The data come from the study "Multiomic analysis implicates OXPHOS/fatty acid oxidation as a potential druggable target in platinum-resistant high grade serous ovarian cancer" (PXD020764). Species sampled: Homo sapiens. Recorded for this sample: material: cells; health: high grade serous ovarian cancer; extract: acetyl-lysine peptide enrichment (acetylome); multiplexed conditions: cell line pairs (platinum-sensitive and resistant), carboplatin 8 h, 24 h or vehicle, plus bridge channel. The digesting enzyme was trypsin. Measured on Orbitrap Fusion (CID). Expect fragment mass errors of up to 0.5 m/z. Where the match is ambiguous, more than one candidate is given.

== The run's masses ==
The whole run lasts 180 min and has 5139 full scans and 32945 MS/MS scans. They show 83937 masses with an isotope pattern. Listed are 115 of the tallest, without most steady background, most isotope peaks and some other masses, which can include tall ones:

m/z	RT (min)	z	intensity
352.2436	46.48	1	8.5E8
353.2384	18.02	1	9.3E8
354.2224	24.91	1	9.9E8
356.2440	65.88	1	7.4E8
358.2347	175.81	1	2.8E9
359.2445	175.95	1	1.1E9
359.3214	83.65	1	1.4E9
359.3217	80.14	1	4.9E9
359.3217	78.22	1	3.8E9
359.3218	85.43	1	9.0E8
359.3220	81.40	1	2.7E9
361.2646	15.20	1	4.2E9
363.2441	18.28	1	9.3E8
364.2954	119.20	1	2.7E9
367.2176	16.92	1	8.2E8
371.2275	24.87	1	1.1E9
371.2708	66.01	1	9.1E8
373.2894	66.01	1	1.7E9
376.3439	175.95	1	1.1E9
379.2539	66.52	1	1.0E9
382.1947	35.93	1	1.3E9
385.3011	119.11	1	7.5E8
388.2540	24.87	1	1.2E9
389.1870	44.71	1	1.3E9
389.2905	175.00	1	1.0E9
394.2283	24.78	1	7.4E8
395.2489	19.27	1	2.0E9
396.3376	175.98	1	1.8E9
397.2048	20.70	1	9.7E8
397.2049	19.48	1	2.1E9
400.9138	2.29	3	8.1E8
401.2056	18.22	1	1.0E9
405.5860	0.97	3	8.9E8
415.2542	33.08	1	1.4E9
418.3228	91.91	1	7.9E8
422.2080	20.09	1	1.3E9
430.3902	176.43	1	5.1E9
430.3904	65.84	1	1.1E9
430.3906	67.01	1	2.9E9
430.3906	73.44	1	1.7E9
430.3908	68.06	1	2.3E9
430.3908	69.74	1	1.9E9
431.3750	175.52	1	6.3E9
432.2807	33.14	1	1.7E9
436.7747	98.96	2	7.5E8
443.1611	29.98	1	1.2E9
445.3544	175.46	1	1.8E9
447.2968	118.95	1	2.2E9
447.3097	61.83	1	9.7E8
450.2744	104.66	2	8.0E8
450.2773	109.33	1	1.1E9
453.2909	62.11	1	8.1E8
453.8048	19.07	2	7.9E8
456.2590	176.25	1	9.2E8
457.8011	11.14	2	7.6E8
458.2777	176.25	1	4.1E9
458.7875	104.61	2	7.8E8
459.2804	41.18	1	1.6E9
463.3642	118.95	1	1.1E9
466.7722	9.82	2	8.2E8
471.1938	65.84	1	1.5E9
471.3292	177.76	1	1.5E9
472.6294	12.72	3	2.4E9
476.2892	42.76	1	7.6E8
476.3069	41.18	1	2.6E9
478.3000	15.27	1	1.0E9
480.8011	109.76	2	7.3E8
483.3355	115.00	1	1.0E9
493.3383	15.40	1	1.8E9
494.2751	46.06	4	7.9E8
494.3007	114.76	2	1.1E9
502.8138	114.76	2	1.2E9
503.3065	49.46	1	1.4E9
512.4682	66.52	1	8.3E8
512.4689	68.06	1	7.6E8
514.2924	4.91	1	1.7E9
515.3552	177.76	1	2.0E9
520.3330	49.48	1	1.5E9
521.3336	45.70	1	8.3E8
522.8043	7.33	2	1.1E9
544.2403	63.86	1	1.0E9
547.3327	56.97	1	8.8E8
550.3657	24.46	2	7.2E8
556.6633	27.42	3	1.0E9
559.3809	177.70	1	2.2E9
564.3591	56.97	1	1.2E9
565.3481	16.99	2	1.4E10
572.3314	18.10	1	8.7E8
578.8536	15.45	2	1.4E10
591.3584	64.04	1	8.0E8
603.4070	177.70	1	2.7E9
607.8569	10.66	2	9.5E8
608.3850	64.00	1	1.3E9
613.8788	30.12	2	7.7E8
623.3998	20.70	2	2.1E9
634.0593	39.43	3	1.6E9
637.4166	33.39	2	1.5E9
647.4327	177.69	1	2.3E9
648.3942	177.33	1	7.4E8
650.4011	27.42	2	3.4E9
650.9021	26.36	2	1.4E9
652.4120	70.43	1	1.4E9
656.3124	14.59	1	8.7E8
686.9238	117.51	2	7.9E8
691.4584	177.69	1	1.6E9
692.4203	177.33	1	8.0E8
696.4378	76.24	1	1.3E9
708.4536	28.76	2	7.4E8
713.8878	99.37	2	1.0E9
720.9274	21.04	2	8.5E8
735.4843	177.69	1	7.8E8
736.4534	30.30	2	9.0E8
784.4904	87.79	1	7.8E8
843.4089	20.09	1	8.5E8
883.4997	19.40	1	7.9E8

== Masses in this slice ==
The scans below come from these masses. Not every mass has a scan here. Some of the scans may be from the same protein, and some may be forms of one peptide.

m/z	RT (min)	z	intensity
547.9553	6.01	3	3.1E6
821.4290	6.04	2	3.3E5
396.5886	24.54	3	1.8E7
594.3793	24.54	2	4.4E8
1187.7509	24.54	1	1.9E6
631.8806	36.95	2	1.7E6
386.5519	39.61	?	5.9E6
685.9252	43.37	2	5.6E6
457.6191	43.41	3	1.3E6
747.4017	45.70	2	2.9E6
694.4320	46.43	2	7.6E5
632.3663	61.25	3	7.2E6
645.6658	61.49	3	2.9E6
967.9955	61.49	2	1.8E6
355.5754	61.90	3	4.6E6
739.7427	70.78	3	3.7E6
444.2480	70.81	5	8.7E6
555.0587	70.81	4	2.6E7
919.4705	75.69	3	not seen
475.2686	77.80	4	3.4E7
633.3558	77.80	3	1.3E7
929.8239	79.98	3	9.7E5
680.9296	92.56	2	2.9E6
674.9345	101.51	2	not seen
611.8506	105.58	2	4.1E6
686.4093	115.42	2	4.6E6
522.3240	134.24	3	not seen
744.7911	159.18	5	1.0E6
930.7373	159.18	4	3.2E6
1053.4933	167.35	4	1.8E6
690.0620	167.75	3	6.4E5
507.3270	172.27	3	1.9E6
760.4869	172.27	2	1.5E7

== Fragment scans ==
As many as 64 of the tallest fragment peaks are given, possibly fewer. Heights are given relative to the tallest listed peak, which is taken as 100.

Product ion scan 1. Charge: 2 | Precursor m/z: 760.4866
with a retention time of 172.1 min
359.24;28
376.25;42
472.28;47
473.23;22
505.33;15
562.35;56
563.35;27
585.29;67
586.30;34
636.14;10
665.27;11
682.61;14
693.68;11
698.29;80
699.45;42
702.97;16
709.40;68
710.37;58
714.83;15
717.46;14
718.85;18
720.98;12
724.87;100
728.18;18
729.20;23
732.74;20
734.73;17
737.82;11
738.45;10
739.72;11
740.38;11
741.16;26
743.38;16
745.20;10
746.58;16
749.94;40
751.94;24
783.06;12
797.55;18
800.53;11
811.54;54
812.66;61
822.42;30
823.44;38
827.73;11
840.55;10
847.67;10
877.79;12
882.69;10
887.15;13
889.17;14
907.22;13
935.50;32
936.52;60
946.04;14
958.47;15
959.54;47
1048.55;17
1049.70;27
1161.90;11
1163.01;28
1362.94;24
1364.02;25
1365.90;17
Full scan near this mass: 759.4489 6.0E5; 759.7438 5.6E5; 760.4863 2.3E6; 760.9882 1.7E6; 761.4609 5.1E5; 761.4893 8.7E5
Identified fragments:
376.25	y1
562.35	y2
709.40	y3
822.42	y4
935.50	y5
1048.55	y6
359.24	b1
472.28	b2
585.29	b3
811.54	b5
958.47	b6
563.35	y2+i
586.30	b3+i
Top hit: [TMT6plex]-ELILLFWK[TMT6plex] (99%)
Protein: Epithelial splicing regulatory protein 1 (ESRP1, Q6NXG1)

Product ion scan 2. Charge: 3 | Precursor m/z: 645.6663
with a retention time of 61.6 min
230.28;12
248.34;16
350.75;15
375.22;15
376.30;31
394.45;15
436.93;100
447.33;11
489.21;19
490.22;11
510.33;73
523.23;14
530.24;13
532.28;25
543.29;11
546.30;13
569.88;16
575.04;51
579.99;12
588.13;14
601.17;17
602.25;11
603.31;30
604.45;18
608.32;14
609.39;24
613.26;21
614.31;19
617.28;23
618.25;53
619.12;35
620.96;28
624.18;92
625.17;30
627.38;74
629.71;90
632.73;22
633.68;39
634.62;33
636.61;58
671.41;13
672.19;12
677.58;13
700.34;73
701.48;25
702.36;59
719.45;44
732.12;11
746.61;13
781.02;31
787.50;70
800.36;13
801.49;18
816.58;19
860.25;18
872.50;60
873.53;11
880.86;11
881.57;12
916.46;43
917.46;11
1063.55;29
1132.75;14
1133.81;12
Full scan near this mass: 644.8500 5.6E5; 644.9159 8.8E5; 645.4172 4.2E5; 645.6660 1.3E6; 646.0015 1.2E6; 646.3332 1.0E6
Identified fragments:
375.22	y3
700.34	y6
350.75	y6²⁺
787.50	y7
394.45	y7²⁺
916.46	y8
1063.55	y9
532.28	y9²⁺
617.28	y10²⁺
447.33	b2
702.36	b5
872.50	b6
436.93	b6²⁺
510.33	b7²⁺
575.04	b8²⁺
618.25	b9²⁺
781.02	b12²⁺
816.58	b13²⁺
880.86	b14²⁺
608.32	y10-H2O²⁺
603.31	y5 or b4
701.48	y6+i
873.53	b6+i
917.46	y8+i
Top hit: [TMT6plex]-GC[Carbamidomethyl]GVVK[Acetyl]FESPEVAER (99%)
Protein: Heterogeneous nuclear ribonucleoprotein M (HNRNPM, P52272)

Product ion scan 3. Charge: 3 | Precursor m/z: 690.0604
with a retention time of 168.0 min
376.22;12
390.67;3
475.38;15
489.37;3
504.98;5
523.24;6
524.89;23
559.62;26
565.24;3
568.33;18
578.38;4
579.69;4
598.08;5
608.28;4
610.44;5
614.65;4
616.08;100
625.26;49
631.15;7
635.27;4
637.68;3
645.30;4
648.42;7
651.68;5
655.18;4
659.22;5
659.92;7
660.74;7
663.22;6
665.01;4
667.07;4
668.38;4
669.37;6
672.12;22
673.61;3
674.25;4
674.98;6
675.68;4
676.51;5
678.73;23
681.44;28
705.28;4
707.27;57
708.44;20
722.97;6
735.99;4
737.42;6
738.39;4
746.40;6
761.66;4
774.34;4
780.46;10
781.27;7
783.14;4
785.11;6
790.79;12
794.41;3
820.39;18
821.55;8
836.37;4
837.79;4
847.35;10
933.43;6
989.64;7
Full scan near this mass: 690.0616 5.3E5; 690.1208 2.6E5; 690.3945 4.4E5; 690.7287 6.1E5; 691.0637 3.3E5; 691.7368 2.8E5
Identified fragments:
523.24	y4
707.27	y6
820.39	y7
933.43	y8
790.79	y14²⁺
489.37	b3
836.37	b6
475.38	b7²⁺
524.89	b8²⁺
568.33	b9²⁺
625.26	b10²⁺
681.44	b11²⁺
616.08	b10-H2O²⁺
708.44	y6+i
821.55	y7+i
Top hit: [TMT6plex]-TSAAYLLVSLIPSNSFR (99%)
Protein: Ubiquitin carboxyl-terminal hydrolase 34 (USP34, Q70CQ2)

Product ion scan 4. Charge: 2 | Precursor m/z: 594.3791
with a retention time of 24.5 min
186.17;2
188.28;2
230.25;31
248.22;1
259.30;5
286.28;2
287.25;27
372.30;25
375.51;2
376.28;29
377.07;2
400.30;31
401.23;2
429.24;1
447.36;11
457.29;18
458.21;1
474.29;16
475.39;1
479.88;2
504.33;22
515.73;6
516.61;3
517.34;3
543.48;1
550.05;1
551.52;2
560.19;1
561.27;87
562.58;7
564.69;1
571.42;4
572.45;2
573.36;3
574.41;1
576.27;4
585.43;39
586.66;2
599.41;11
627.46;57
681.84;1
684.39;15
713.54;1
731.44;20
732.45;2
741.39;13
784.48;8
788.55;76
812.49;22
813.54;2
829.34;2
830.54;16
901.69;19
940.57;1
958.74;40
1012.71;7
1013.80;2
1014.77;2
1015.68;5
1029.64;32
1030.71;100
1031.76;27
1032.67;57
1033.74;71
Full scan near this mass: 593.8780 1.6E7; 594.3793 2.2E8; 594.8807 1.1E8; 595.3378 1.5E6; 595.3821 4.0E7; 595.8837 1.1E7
Identified fragments:
376.28	y1
447.36	y2
504.33	y3
561.27	y4
731.44	y5
788.55	y6
901.69	y7
287.25	b1
400.30	b2
457.29	b3
627.46	b4
684.39	b5
741.39	b6
812.49	b7
259.30	a1
372.30	a2
599.41	a4
784.48	a7
585.43	precursor-H2O²⁺
401.23	b2+i
458.21	b3+i
732.45	y5+i
813.54	b7+i
Top hit: [TMT6plex]-GLGK[Acetyl]GGAK[TMT6plex] (99%)
Protein: Histone H4 (H4C1, P62805) (or a close relative)

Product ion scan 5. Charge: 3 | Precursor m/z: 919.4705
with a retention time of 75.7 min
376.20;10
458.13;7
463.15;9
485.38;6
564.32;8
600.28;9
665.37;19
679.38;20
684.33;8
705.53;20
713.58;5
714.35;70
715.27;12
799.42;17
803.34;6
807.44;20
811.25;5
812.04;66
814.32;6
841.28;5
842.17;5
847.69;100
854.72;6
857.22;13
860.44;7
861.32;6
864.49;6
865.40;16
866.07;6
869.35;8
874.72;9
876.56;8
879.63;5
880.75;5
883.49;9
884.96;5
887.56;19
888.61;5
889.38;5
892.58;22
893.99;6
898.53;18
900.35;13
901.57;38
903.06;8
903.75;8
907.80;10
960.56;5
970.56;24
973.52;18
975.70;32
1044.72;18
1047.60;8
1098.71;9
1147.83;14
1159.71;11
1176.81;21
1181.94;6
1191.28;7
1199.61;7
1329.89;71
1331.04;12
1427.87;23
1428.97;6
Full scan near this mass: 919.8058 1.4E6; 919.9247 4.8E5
Identified fragments:
376.20	y1
463.15	y2
564.32	y3
679.38	y4
807.44	y5
970.56	y6
1098.71	y7
1199.61	y8
1427.87	y10
799.42	y11²⁺
857.22	y12²⁺
892.58	y13²⁺
485.38	b3
803.34	b6
860.44	b7
973.52	b8
1044.72	b9
1159.71	b10
1329.89	b11
665.37	b11²⁺
893.99	b15²⁺
975.70	b16²⁺
1147.83	b19²⁺
1191.28	b20²⁺
883.49	y13-H2O²⁺
714.35	y10²⁺ or b12²⁺
1331.04	b11+i
1428.97	y10+i
Top hit: [TMT6plex]-VGVGTC[Carbamidomethyl]GIADK[Acetyl]PMTQYQDTSK[TMT6plex] (99%)
Protein: Survival of motor neuron-related-splicing factor 30 (SMNDC1, O75940)

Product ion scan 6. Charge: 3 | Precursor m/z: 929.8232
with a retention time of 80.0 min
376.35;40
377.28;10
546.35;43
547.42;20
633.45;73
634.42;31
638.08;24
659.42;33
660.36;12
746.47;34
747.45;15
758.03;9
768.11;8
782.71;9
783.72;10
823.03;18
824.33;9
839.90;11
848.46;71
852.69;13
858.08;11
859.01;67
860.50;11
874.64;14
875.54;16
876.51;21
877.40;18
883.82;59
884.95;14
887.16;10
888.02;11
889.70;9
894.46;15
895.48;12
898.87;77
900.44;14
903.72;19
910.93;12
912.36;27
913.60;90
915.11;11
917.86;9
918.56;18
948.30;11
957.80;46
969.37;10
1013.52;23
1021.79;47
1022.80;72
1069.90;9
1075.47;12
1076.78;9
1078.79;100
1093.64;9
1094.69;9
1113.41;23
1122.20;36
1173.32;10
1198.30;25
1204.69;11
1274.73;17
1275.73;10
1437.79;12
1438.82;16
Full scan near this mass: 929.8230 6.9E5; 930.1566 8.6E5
Identified fragments:
376.35	y1
546.35	y2
633.45	y3
875.54	y5
1022.80	y6
1093.64	y7
659.42	b4
860.50	b6
1274.73	b10
638.08	b10²⁺
1437.79	b11
883.82	b14²⁺
1204.69	y8-H2O
874.64	b14-H2O²⁺
746.47	b5 or y4
1021.79	y15²⁺ or b16²⁺
377.28	y1+i
547.42	y2+i
634.42	y3+i
660.36	b4+i
1275.73	b10+i
Top hit: [TMT6plex]-QTTVSNSQQAYQEAFEISK[Acetyl]K[TMT6plex] (99%)
Protein: 14-3-3 protein beta/alpha (YWHAB, P31946)

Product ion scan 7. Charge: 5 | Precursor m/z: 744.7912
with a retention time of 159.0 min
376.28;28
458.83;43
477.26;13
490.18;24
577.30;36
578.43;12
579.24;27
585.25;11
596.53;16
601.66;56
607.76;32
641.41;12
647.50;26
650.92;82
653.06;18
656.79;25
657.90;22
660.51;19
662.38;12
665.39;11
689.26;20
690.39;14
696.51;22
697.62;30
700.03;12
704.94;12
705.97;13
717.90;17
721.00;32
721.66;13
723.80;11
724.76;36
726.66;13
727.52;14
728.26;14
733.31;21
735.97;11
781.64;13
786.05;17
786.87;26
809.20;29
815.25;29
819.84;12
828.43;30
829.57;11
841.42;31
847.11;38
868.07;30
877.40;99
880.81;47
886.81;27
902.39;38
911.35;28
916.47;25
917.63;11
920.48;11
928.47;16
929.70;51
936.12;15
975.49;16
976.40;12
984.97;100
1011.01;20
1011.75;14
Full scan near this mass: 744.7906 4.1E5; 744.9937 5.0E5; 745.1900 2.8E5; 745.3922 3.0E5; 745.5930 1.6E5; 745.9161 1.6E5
Identified fragments:
376.28	y1
490.18	y2
577.30	y3
916.47	y6
458.83	y6²⁺
877.40	y13²⁺
607.76	b13³⁺
578.43	y3+i
917.63	y6+i
Top hit: [TMT6plex]-FNVLHWHIVDDQSFPYQSITFPELSNK[TMT6plex] (99%)
Protein: Beta-hexosaminidase subunit beta (HEXB, P07686)

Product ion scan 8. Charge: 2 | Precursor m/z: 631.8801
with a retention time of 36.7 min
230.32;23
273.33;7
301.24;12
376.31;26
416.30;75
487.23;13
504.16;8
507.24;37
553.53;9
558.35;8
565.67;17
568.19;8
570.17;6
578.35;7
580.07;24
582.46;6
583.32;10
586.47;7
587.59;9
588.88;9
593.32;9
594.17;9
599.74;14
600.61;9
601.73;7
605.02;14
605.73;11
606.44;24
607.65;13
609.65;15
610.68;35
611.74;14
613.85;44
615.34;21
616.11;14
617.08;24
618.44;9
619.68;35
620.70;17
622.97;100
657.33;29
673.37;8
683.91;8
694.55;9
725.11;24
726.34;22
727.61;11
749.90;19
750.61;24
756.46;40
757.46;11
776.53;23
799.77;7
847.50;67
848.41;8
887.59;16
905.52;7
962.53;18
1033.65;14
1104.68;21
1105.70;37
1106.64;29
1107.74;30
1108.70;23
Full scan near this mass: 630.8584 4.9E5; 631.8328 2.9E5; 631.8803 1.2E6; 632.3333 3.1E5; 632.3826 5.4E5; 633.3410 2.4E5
Identified fragments:
376.31	y1
507.24	y2
606.44	y3
776.53	y4
847.50	y5
962.53	y6
301.24	b1
416.30	b2
487.23	b3
657.33	b4
756.46	b5
887.59	b6
273.33	a1
622.97	precursor-H2O²⁺
757.46	b5+i
848.41	y5+i
Top hit: [TMT6plex]-ADAK[Acetyl]VMK[TMT6plex] (99%)
Protein: DNA topoisomerase 1 (TOP1, P11387)

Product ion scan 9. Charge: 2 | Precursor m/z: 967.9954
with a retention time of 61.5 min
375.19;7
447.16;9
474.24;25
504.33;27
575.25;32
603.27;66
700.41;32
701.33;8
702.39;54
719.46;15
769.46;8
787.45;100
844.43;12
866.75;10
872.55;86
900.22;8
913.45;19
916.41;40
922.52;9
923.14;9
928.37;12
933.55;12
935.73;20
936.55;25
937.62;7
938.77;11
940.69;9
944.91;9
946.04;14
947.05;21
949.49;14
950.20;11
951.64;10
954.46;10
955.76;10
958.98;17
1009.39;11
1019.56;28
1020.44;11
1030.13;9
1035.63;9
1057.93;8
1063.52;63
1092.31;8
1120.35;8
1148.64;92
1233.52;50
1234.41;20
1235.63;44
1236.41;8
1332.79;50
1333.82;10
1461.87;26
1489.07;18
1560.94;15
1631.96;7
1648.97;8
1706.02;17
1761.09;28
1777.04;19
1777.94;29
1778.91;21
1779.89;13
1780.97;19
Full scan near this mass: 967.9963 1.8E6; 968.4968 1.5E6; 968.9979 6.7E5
The same neutral mass as scan 2, in a different charge state and at about the same time. The peaks in common include scan 2's b2, b5, b6, y3, y6, y7, y8 and y9.
Identified fragments:
375.19	y3
474.24	y4
700.41	y6
787.45	y7
916.41	y8
1063.52	y9
1233.52	y10
1332.79	y11
1648.97	y14
447.16	b2
504.33	b3
702.39	b5
872.55	b6
1019.56	b7
1148.64	b8
1235.63	b9
1461.87	b11
1560.94	b12
1631.96	b13
1761.09	b14
769.46	y7-H2O
844.43	a6
575.25	a4 or b8²⁺
603.27	y5 or b4
958.98	precursor-H2O²⁺
701.33	y6+i
1020.44	b7+i
1234.41	y10+i
1333.82	y11+i
Top hit: [TMT6plex]-GC[Carbamidomethyl]GVVK[Acetyl]FESPEVAER (99%)
Protein: Heterogeneous nuclear ribonucleoprotein M (HNRNPM, P52272)

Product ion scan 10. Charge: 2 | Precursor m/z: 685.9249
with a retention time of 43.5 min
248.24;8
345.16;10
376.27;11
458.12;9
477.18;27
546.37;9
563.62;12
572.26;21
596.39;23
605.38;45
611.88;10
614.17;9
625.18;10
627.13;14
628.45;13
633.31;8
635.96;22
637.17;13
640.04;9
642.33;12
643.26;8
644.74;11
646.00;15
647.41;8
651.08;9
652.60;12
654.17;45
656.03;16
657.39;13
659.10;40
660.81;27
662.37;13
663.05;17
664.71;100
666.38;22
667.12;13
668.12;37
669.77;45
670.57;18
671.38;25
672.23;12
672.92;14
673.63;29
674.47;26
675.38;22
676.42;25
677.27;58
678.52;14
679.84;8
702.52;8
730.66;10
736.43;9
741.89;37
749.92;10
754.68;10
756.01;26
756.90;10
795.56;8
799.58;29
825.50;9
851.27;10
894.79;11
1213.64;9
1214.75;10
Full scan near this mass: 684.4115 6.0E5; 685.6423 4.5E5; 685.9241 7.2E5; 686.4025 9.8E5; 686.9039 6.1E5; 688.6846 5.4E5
Identified fragments:
376.27	y1
546.37	y2
702.52	y4
799.58	y5
345.16	b1
572.26	b3
825.50	b6
628.45	y3-NH3
677.27	precursor-H2O²⁺
Top hit: [TMT6plex]-DLNPGVK[Acetyl]K[TMT6plex] (95%)
Protein: LIM and cysteine-rich domains protein 1 (LMCD1, Q9NZU5)

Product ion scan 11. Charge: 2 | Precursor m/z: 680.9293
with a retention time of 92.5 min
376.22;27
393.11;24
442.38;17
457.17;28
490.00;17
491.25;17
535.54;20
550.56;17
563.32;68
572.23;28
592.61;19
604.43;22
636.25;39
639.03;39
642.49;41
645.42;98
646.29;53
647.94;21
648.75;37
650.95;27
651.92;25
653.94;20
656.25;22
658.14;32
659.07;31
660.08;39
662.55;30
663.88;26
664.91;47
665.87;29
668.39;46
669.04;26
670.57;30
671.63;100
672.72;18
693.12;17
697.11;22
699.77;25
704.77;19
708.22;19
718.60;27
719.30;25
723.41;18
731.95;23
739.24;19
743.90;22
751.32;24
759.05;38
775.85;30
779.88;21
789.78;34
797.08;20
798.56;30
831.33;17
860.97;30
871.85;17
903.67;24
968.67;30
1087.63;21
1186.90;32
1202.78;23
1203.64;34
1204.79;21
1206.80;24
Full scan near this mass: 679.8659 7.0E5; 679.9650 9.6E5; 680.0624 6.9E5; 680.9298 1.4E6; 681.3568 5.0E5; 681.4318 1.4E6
Identified fragments:
572.23	y6
798.56	y8
968.67	y9
393.11	b1
563.32	b2
789.78	b4
903.67	b6
1087.63	b8
1186.90	b9
535.54	a2 or b8-H2O²⁺
671.63	precursor-H2O²⁺
Top hit: [TMT6plex]-YK[Acetyl]LLGGLAVR (98%)
Protein: Small ribosomal subunit protein uS3 (RPS3, P23396)

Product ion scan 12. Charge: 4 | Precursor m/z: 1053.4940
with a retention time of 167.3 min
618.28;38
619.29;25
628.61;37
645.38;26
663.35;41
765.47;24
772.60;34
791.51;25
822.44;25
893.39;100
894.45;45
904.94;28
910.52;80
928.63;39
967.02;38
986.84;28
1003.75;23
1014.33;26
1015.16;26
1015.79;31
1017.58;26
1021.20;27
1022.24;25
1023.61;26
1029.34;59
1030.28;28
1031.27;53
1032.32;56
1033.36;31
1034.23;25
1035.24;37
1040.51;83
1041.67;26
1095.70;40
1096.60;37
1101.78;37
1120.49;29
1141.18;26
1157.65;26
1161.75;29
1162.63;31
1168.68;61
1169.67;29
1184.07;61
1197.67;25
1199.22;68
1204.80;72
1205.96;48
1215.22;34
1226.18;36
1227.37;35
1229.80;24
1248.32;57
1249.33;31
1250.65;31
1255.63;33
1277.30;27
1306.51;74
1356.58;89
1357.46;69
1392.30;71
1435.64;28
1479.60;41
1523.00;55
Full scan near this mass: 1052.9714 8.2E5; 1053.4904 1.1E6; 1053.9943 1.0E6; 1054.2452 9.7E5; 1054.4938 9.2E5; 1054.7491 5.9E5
Identified fragments:
663.35	y4
791.51	y5
928.63	y6
1162.63	y8
1095.70	y16²⁺
1204.80	y18²⁺
1248.32	y19²⁺
1356.58	y21²⁺
1435.64	y23²⁺
618.28	b3
765.47	b4
822.44	b5
893.39	b6
1040.51	b7
1168.68	b8
1255.63	b9
645.38	y4-H2O
894.45	b6+i
1041.67	b7+i
1169.67	b8+i
Top hit: [TMT6plex]-SWDFGAFQSSSATDSSMEEIFQHLMAYHQEASK[TMT6plex] (99%)
Protein: Interferon-induced GTP-binding protein Mx1 (MX1, P20591)

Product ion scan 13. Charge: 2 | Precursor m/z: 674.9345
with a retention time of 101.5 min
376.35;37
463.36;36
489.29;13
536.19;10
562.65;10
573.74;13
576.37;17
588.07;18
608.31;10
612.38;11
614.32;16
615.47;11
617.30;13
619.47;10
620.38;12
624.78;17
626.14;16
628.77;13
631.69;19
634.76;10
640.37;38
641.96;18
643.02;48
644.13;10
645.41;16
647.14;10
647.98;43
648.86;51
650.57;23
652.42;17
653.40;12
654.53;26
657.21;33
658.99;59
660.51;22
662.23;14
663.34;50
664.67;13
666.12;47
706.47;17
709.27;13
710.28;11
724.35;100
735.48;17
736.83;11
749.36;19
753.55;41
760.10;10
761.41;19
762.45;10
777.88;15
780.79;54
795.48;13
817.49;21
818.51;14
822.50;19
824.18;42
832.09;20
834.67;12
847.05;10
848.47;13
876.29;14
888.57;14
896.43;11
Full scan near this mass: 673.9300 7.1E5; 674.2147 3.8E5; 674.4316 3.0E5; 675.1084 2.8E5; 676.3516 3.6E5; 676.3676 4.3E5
Identified fragments:
376.35	y1
489.29	y2
735.48	y4
834.67	y5
614.32	b4
761.41	b5
666.12	precursor-H2O²⁺
762.45	b5+i
Top hit: [TMT6plex]-DGIVFVLK[TMT6plex] (90%)
Protein: Vang-like protein 1 (VANGL1, Q8TAA9)

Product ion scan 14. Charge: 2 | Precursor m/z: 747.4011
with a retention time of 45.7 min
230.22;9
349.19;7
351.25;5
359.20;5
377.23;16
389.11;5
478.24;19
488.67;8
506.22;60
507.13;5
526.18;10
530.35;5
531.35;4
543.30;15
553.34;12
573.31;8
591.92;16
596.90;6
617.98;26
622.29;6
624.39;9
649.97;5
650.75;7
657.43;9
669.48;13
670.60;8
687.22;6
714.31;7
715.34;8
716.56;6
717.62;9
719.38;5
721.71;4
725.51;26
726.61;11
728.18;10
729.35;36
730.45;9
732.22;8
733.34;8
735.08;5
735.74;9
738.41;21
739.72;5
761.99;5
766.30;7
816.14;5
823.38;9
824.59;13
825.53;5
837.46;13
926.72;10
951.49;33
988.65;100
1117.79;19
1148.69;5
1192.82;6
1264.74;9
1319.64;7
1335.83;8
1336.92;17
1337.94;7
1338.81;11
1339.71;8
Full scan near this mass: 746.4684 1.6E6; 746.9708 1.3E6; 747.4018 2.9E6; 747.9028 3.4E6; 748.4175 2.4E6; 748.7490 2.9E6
Identified fragments:
543.30	y4
657.43	y5
728.18	y6
988.65	y8
1117.79	y9
377.23	b1
506.22	b2
766.30	b4
837.46	b5
951.49	b6
1319.64	b9
526.18	y4-NH3
349.19	a1
478.24	a2
507.13	b2+i
Top hit: [TMT6plex]-FEPYANPTK[Acetyl]R (99%)
Protein: Heterogeneous nuclear ribonucleoprotein M (HNRNPM, P52272)

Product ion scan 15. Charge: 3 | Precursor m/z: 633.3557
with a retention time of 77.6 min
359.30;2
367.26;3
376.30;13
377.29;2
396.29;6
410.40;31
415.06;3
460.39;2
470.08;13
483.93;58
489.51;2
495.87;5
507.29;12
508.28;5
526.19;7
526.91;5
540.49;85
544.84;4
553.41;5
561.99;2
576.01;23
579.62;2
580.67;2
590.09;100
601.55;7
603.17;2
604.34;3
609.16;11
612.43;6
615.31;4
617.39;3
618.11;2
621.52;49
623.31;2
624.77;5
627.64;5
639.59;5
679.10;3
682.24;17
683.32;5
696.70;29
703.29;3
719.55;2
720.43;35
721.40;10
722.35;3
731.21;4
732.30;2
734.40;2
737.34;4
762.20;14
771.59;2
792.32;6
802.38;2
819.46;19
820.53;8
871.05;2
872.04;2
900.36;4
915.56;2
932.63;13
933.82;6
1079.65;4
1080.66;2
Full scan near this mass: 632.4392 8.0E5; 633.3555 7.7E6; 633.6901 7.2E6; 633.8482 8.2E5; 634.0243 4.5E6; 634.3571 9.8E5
Identified fragments:
376.30	y1
507.29	y2
621.52	y3
720.43	y4
932.63	y6
609.16	y8²⁺
682.24	b3
483.93	b5²⁺
590.09	b7²⁺
696.70	b9²⁺
762.20	b10²⁺
604.34	y3-NH3
410.40	y5²⁺ or b4²⁺
540.49	y7²⁺ or b6²⁺
819.46	b4 or y5
377.29	y1+i
508.28	y2+i
683.32	b3+i
721.40	y4+i
933.82	y6+i
Top hit: [TMT6plex]-EWHHFLVVNMK[TMT6plex] (99%)
Protein: Phosphatidylethanolamine-binding protein 1 (PEBP1, P30086)

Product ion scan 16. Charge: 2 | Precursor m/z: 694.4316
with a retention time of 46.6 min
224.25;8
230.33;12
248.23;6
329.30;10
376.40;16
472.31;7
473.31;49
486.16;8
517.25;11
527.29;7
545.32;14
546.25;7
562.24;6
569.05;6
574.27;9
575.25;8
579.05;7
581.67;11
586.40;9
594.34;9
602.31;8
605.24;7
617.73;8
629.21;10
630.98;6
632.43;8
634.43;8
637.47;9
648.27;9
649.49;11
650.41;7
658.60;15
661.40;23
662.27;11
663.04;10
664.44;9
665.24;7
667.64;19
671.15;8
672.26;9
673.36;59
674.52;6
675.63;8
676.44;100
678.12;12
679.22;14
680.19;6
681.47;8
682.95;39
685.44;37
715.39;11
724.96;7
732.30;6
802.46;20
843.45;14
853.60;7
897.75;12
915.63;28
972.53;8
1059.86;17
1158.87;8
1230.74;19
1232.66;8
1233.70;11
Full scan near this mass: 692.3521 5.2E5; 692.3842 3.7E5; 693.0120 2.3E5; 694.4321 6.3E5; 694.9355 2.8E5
Identified fragments:
376.40	y1
473.31	y2
586.40	y3
673.36	y4
843.45	y5
972.53	y6
1059.86	y7
329.30	b1
545.32	b3
715.39	b4
802.46	b5
915.63	b6
527.29	b3-H2O
517.25	a3
685.44	precursor-H2O²⁺
546.25	b3+i
674.52	y4+i
Top hit: [TMT6plex]-VSEK[Acetyl]SLPK[TMT6plex] (99%)
Protein: PHD finger protein 20 (PHF20, Q9BVI0)

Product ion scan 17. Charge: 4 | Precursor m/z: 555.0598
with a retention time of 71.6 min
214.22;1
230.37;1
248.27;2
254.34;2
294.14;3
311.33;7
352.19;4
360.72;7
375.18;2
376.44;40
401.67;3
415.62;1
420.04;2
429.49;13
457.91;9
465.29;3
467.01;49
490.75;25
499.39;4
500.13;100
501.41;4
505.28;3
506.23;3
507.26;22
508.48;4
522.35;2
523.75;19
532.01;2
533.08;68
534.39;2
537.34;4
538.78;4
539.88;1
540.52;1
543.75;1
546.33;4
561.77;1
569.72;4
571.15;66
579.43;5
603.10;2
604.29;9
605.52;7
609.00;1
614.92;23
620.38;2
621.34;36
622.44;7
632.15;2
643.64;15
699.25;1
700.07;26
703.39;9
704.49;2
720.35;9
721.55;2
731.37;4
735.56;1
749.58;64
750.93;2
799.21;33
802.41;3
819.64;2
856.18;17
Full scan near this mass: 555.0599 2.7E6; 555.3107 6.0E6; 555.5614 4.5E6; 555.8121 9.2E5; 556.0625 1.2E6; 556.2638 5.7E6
Compared with scan 15, the neutral mass is about 319.16 Da heavier. Recurring here: that scan's y1, y2, y3 and y4. Shifted by that mass, divided by the ion's charge: that scan's b5²⁺ to 643.64 (b7²⁺ here), b7²⁺ to 749.58 (b9²⁺ here), b9²⁺ to 856.18 (b11²⁺ here).
Identified fragments:
376.44	y1
507.26	y2
621.34	y3
311.33	y3²⁺
720.35	y4
360.72	y4²⁺
467.01	y6²⁺
501.41	b5²⁺
569.72	b6²⁺
643.64	b7²⁺
429.49	b7³⁺
700.07	b8²⁺
749.58	b9²⁺
500.13	b9³⁺
799.21	b10²⁺
533.08	b10³⁺
856.18	b11²⁺
571.15	b11³⁺
614.92	b12³⁺
604.29	y3-NH3
703.39	y4-NH3
802.41	y5-NH3
622.44	y3+i
704.49	y4-NH3+i
721.55	y4+i
Top hit: [TMT6plex]-YREWHHFLVVNMK[TMT6plex] (99%)
Protein: Phosphatidylethanolamine-binding protein 1 (PEBP1, P30086)

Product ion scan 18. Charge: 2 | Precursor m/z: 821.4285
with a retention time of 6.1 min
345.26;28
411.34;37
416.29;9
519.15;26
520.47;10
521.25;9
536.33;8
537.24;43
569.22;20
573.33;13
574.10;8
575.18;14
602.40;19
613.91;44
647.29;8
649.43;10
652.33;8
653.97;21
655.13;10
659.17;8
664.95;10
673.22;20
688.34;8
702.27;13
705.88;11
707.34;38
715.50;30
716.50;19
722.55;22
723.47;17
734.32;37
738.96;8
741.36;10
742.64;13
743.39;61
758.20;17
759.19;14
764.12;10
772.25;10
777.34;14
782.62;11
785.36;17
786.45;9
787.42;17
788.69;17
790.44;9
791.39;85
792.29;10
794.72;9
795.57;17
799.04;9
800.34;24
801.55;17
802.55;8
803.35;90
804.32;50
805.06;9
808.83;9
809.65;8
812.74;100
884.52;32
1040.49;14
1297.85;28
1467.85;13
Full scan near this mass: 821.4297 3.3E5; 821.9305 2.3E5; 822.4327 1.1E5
Identified fragments:
345.26	y2
787.42	y6
884.52	y7
1040.49	y8
613.91	y10²⁺
416.29	b2
602.40	b4
1297.85	b10
649.43	b10²⁺
1467.85	b11
741.36	b5-NH3
812.74	precursor-H2O²⁺
Top hit: [TMT6plex]-GEGERPAQNEK[Acetyl]R (99%)
Protein: Heterogeneous nuclear ribonucleoprotein M (HNRNPM, P52272)

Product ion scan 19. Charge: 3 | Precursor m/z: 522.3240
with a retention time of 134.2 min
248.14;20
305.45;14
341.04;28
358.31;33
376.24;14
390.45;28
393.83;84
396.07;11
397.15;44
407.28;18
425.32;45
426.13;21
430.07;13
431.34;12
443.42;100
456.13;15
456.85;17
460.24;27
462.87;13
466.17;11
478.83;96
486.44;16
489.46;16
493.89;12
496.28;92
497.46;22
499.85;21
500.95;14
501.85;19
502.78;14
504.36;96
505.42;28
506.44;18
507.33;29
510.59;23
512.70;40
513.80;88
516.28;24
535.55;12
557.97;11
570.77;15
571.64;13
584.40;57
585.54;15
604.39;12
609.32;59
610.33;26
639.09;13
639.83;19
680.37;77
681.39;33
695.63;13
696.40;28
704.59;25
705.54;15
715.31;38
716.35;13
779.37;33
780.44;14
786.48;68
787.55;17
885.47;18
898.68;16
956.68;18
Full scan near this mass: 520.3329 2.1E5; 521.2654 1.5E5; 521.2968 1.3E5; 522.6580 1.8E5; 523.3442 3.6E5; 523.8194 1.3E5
Identified fragments:
425.32	y3
496.28	y4
609.32	y5
680.37	y6
779.37	y7
390.45	y7²⁺
584.40	b3
715.31	b4
786.48	b5
885.47	b6
443.42	b6²⁺
478.83	b7²⁺
535.55	b8²⁺
570.77	b9²⁺
639.83	b10²⁺
696.40	b11²⁺
497.46	y4+i
585.54	b3+i
610.33	y5+i
681.39	y6+i
716.35	b4+i
780.44	y7+i
787.55	b5+i
Top hit: [TMT6plex]-LIQMAVALAHIR (99%)
Protein: 2',5'-phosphodiesterase 12 (PDE12, Q6L8Q7)

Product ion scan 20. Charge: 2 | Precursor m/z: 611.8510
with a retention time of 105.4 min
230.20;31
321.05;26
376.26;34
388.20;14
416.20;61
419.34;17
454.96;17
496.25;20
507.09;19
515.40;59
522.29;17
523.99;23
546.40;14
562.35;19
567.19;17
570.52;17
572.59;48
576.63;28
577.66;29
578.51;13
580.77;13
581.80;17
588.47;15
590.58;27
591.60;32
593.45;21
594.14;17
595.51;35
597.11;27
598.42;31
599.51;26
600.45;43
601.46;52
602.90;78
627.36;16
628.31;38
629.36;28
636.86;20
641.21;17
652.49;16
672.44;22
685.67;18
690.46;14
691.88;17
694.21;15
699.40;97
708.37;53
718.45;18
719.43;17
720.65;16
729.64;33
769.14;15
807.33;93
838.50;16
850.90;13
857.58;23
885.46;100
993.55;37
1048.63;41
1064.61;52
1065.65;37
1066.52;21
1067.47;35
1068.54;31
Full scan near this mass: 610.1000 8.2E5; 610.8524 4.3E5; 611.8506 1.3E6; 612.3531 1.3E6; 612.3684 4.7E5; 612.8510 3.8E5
Identified fragments:
523.99	y3
595.51	y4
708.37	y5
807.33	y6
416.20	b1
515.40	b2
628.31	b3
699.40	b4
885.46	b5
1048.63	b6
321.05	y2-NH3
388.20	a1
600.45	a3
602.90	precursor-H2O²⁺
Top hit: [TMT6plex]-WVLAWYR (99%)
Protein: Mannosyl-oligosaccharide glucosidase (MOGS, Q13724)

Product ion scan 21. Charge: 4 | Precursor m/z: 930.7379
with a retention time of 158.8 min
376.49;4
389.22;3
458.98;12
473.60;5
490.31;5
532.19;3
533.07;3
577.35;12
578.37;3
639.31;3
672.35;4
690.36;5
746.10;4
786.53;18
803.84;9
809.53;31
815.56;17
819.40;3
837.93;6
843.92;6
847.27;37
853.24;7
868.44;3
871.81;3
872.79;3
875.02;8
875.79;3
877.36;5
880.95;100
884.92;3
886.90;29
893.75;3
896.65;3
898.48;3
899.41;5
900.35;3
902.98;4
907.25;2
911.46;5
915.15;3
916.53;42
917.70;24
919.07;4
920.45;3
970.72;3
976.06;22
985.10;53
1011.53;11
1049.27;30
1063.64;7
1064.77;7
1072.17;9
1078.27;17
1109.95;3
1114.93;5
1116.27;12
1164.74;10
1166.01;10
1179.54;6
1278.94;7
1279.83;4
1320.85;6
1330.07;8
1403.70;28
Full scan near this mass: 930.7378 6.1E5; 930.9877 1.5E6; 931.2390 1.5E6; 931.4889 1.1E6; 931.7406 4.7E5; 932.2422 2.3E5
The same neutral mass as scan 7, in a different charge state and at about the same time. Shared peaks include scan 7's y1, y2, y3, y6 and y6²⁺.
Identified fragments:
376.49	y1
490.31	y2
577.35	y3
690.36	y4
819.40	y5
916.53	y6
458.98	y6²⁺
1063.64	y7
1164.74	y8
746.10	b10²⁺
803.84	b11²⁺
786.53	b17³⁺
886.90	b20³⁺
672.35	y4-H2O
898.48	y6-H2O
578.37	y3+i
917.70	y6+i
Top hit: [TMT6plex]-FNVLHWHIVDDQSFPYQSITFPELSNK[TMT6plex] (99%)
Protein: Beta-hexosaminidase subunit beta (HEXB, P07686)

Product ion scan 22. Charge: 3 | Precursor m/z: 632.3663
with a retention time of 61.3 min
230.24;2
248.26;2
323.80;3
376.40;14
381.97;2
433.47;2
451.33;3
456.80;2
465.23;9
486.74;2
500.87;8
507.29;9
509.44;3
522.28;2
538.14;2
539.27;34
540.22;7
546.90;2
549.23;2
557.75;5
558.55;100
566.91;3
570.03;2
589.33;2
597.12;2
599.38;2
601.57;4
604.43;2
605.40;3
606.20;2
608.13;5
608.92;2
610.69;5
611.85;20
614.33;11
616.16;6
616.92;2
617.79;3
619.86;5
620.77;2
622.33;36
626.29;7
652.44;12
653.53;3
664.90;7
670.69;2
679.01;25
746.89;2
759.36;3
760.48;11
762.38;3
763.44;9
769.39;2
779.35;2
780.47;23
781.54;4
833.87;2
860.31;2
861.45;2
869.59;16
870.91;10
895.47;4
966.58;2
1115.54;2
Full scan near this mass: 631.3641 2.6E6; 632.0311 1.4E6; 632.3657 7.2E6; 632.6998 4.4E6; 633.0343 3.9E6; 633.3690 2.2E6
Identified fragments:
376.40	y1
539.27	y2
652.44	y3
780.47	y4
895.47	y5
966.58	y6
323.80	b3²⁺
759.36	b4
465.23	b5²⁺
500.87	b6²⁺
1115.54	b7
558.55	b7²⁺
622.33	b8²⁺
679.01	b9²⁺
760.48	b10²⁺
507.29	b10³⁺
522.28	y2-NH3
763.44	y4-NH3
540.22	y2+i
653.53	y3+i
781.54	y4+i
Top hit: [TMT6plex]-RMELK[Acetyl]ADQLYK[TMT6plex] (99%)
Protein: Pyruvate dehydrogenase E1 component subunit alpha, somatic form, mitochondrial (PDHA1, P08559) (or a close relative)

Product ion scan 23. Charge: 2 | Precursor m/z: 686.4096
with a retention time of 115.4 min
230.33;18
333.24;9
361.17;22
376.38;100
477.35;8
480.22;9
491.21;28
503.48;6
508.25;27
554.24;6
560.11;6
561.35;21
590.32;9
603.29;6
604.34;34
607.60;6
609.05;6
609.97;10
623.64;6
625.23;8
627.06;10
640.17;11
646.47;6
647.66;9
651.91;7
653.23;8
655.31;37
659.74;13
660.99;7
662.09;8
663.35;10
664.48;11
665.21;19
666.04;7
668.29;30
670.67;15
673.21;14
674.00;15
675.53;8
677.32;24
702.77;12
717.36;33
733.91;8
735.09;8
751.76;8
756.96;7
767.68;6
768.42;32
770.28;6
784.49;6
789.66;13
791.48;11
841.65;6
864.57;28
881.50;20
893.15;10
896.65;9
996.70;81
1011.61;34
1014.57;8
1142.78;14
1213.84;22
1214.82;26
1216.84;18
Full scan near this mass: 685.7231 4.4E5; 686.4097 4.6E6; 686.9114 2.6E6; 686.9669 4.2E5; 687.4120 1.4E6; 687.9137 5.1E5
Identified fragments:
376.38	y1
491.21	y2
604.34	y3
717.36	y4
864.57	y5
1011.61	y6
361.17	b1
508.25	b2
655.31	b3
768.42	b4
881.50	b5
996.70	b6
333.24	a1
480.22	a2
677.32	precursor-H2O²⁺
Top hit: [TMT6plex]-MFFLIDK[TMT6plex] (99%)
Protein: Interferon-induced GTP-binding protein Mx1 (MX1, P20591)

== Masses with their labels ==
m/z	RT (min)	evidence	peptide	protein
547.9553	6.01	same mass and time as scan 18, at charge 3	[TMT6plex]-GEGERPAQNEK[Acetyl]R	HNRNPM
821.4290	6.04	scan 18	[TMT6plex]-GEGERPAQNEK[Acetyl]R	HNRNPM
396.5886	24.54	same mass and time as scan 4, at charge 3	[TMT6plex]-GLGK[Acetyl]GGAK[TMT6plex]	H4C1 (or a close relative)
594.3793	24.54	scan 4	[TMT6plex]-GLGK[Acetyl]GGAK[TMT6plex]	H4C1 (or a close relative)
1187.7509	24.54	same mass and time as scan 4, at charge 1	[TMT6plex]-GLGK[Acetyl]GGAK[TMT6plex]	H4C1 (or a close relative)
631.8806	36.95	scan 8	[TMT6plex]-ADAK[Acetyl]VMK[TMT6plex]	TOP1
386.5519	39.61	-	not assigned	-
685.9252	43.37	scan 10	[TMT6plex]-DLNPGVK[Acetyl]K[TMT6plex]	LMCD1
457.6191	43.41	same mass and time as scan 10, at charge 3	[TMT6plex]-DLNPGVK[Acetyl]K[TMT6plex]	LMCD1
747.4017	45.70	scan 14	[TMT6plex]-FEPYANPTK[Acetyl]R	HNRNPM
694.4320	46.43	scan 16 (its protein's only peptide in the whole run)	[TMT6plex]-VSEK[Acetyl]SLPK[TMT6plex]	PHF20 (rests on one peptide)
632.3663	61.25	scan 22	[TMT6plex]-RMELK[Acetyl]ADQLYK[TMT6plex]	PDHA1 (or a close relative)
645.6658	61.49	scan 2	[TMT6plex]-GC[Carbamidomethyl]GVVK[Acetyl]FESPEVAER	HNRNPM
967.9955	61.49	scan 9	[TMT6plex]-GC[Carbamidomethyl]GVVK[Acetyl]FESPEVAER	HNRNPM
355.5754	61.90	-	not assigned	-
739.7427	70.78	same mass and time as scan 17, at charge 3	[TMT6plex]-YREWHHFLVVNMK[TMT6plex]	PEBP1
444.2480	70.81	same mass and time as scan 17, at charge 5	[TMT6plex]-YREWHHFLVVNMK[TMT6plex]	PEBP1
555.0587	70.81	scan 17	[TMT6plex]-YREWHHFLVVNMK[TMT6plex]	PEBP1
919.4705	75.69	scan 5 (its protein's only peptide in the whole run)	[TMT6plex]-VGVGTC[Carbamidomethyl]GIADK[Acetyl]PMTQYQDTSK[TMT6plex]	SMNDC1 (rests on one peptide)
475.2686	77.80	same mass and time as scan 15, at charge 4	[TMT6plex]-EWHHFLVVNMK[TMT6plex]	PEBP1
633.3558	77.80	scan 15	[TMT6plex]-EWHHFLVVNMK[TMT6plex]	PEBP1
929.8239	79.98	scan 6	[TMT6plex]-QTTVSNSQQAYQEAFEISK[Acetyl]K[TMT6plex]	YWHAB
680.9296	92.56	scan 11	[TMT6plex]-YK[Acetyl]LLGGLAVR	RPS3
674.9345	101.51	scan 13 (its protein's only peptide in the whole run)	[TMT6plex]-DGIVFVLK[TMT6plex]	VANGL1 (rests on one peptide)
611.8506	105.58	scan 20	[TMT6plex]-WVLAWYR	MOGS
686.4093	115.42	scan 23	[TMT6plex]-MFFLIDK[TMT6plex]	MX1
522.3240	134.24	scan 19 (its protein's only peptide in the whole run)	[TMT6plex]-LIQMAVALAHIR	PDE12 (rests on one peptide)
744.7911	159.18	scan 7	[TMT6plex]-FNVLHWHIVDDQSFPYQSITFPELSNK[TMT6plex]	HEXB
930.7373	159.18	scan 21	[TMT6plex]-FNVLHWHIVDDQSFPYQSITFPELSNK[TMT6plex]	HEXB
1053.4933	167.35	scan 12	[TMT6plex]-SWDFGAFQSSSATDSSMEEIFQHLMAYHQEASK[TMT6plex]	MX1
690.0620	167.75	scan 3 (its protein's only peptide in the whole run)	[TMT6plex]-TSAAYLLVSLIPSNSFR	USP34 (rests on one peptide)
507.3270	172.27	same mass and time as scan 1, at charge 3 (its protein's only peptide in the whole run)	[TMT6plex]-ELILLFWK[TMT6plex]	ESRP1 (rests on one peptide)
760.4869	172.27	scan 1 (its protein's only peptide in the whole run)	[TMT6plex]-ELILLFWK[TMT6plex]	ESRP1 (rests on one peptide)

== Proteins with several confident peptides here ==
- Scans 2, 9, 14 and 18: 3 peptides of Heterogeneous nuclear ribonucleoprotein M (HNRNPM, P52272). These scans cover residues 38-49, 61-70 and 693-707 of its 730 residues.
- Scans 12 and 23: 2 peptides of Interferon-induced GTP-binding protein Mx1 (MX1, P20591). These scans cover residues 372-378 and 558-590 of its 662 residues.
- Scans 15 and 17: 2 peptides of Phosphatidylethanolamine-binding protein 1 (PEBP1, P30086). These scans cover residues 81-93 of its 187 residues.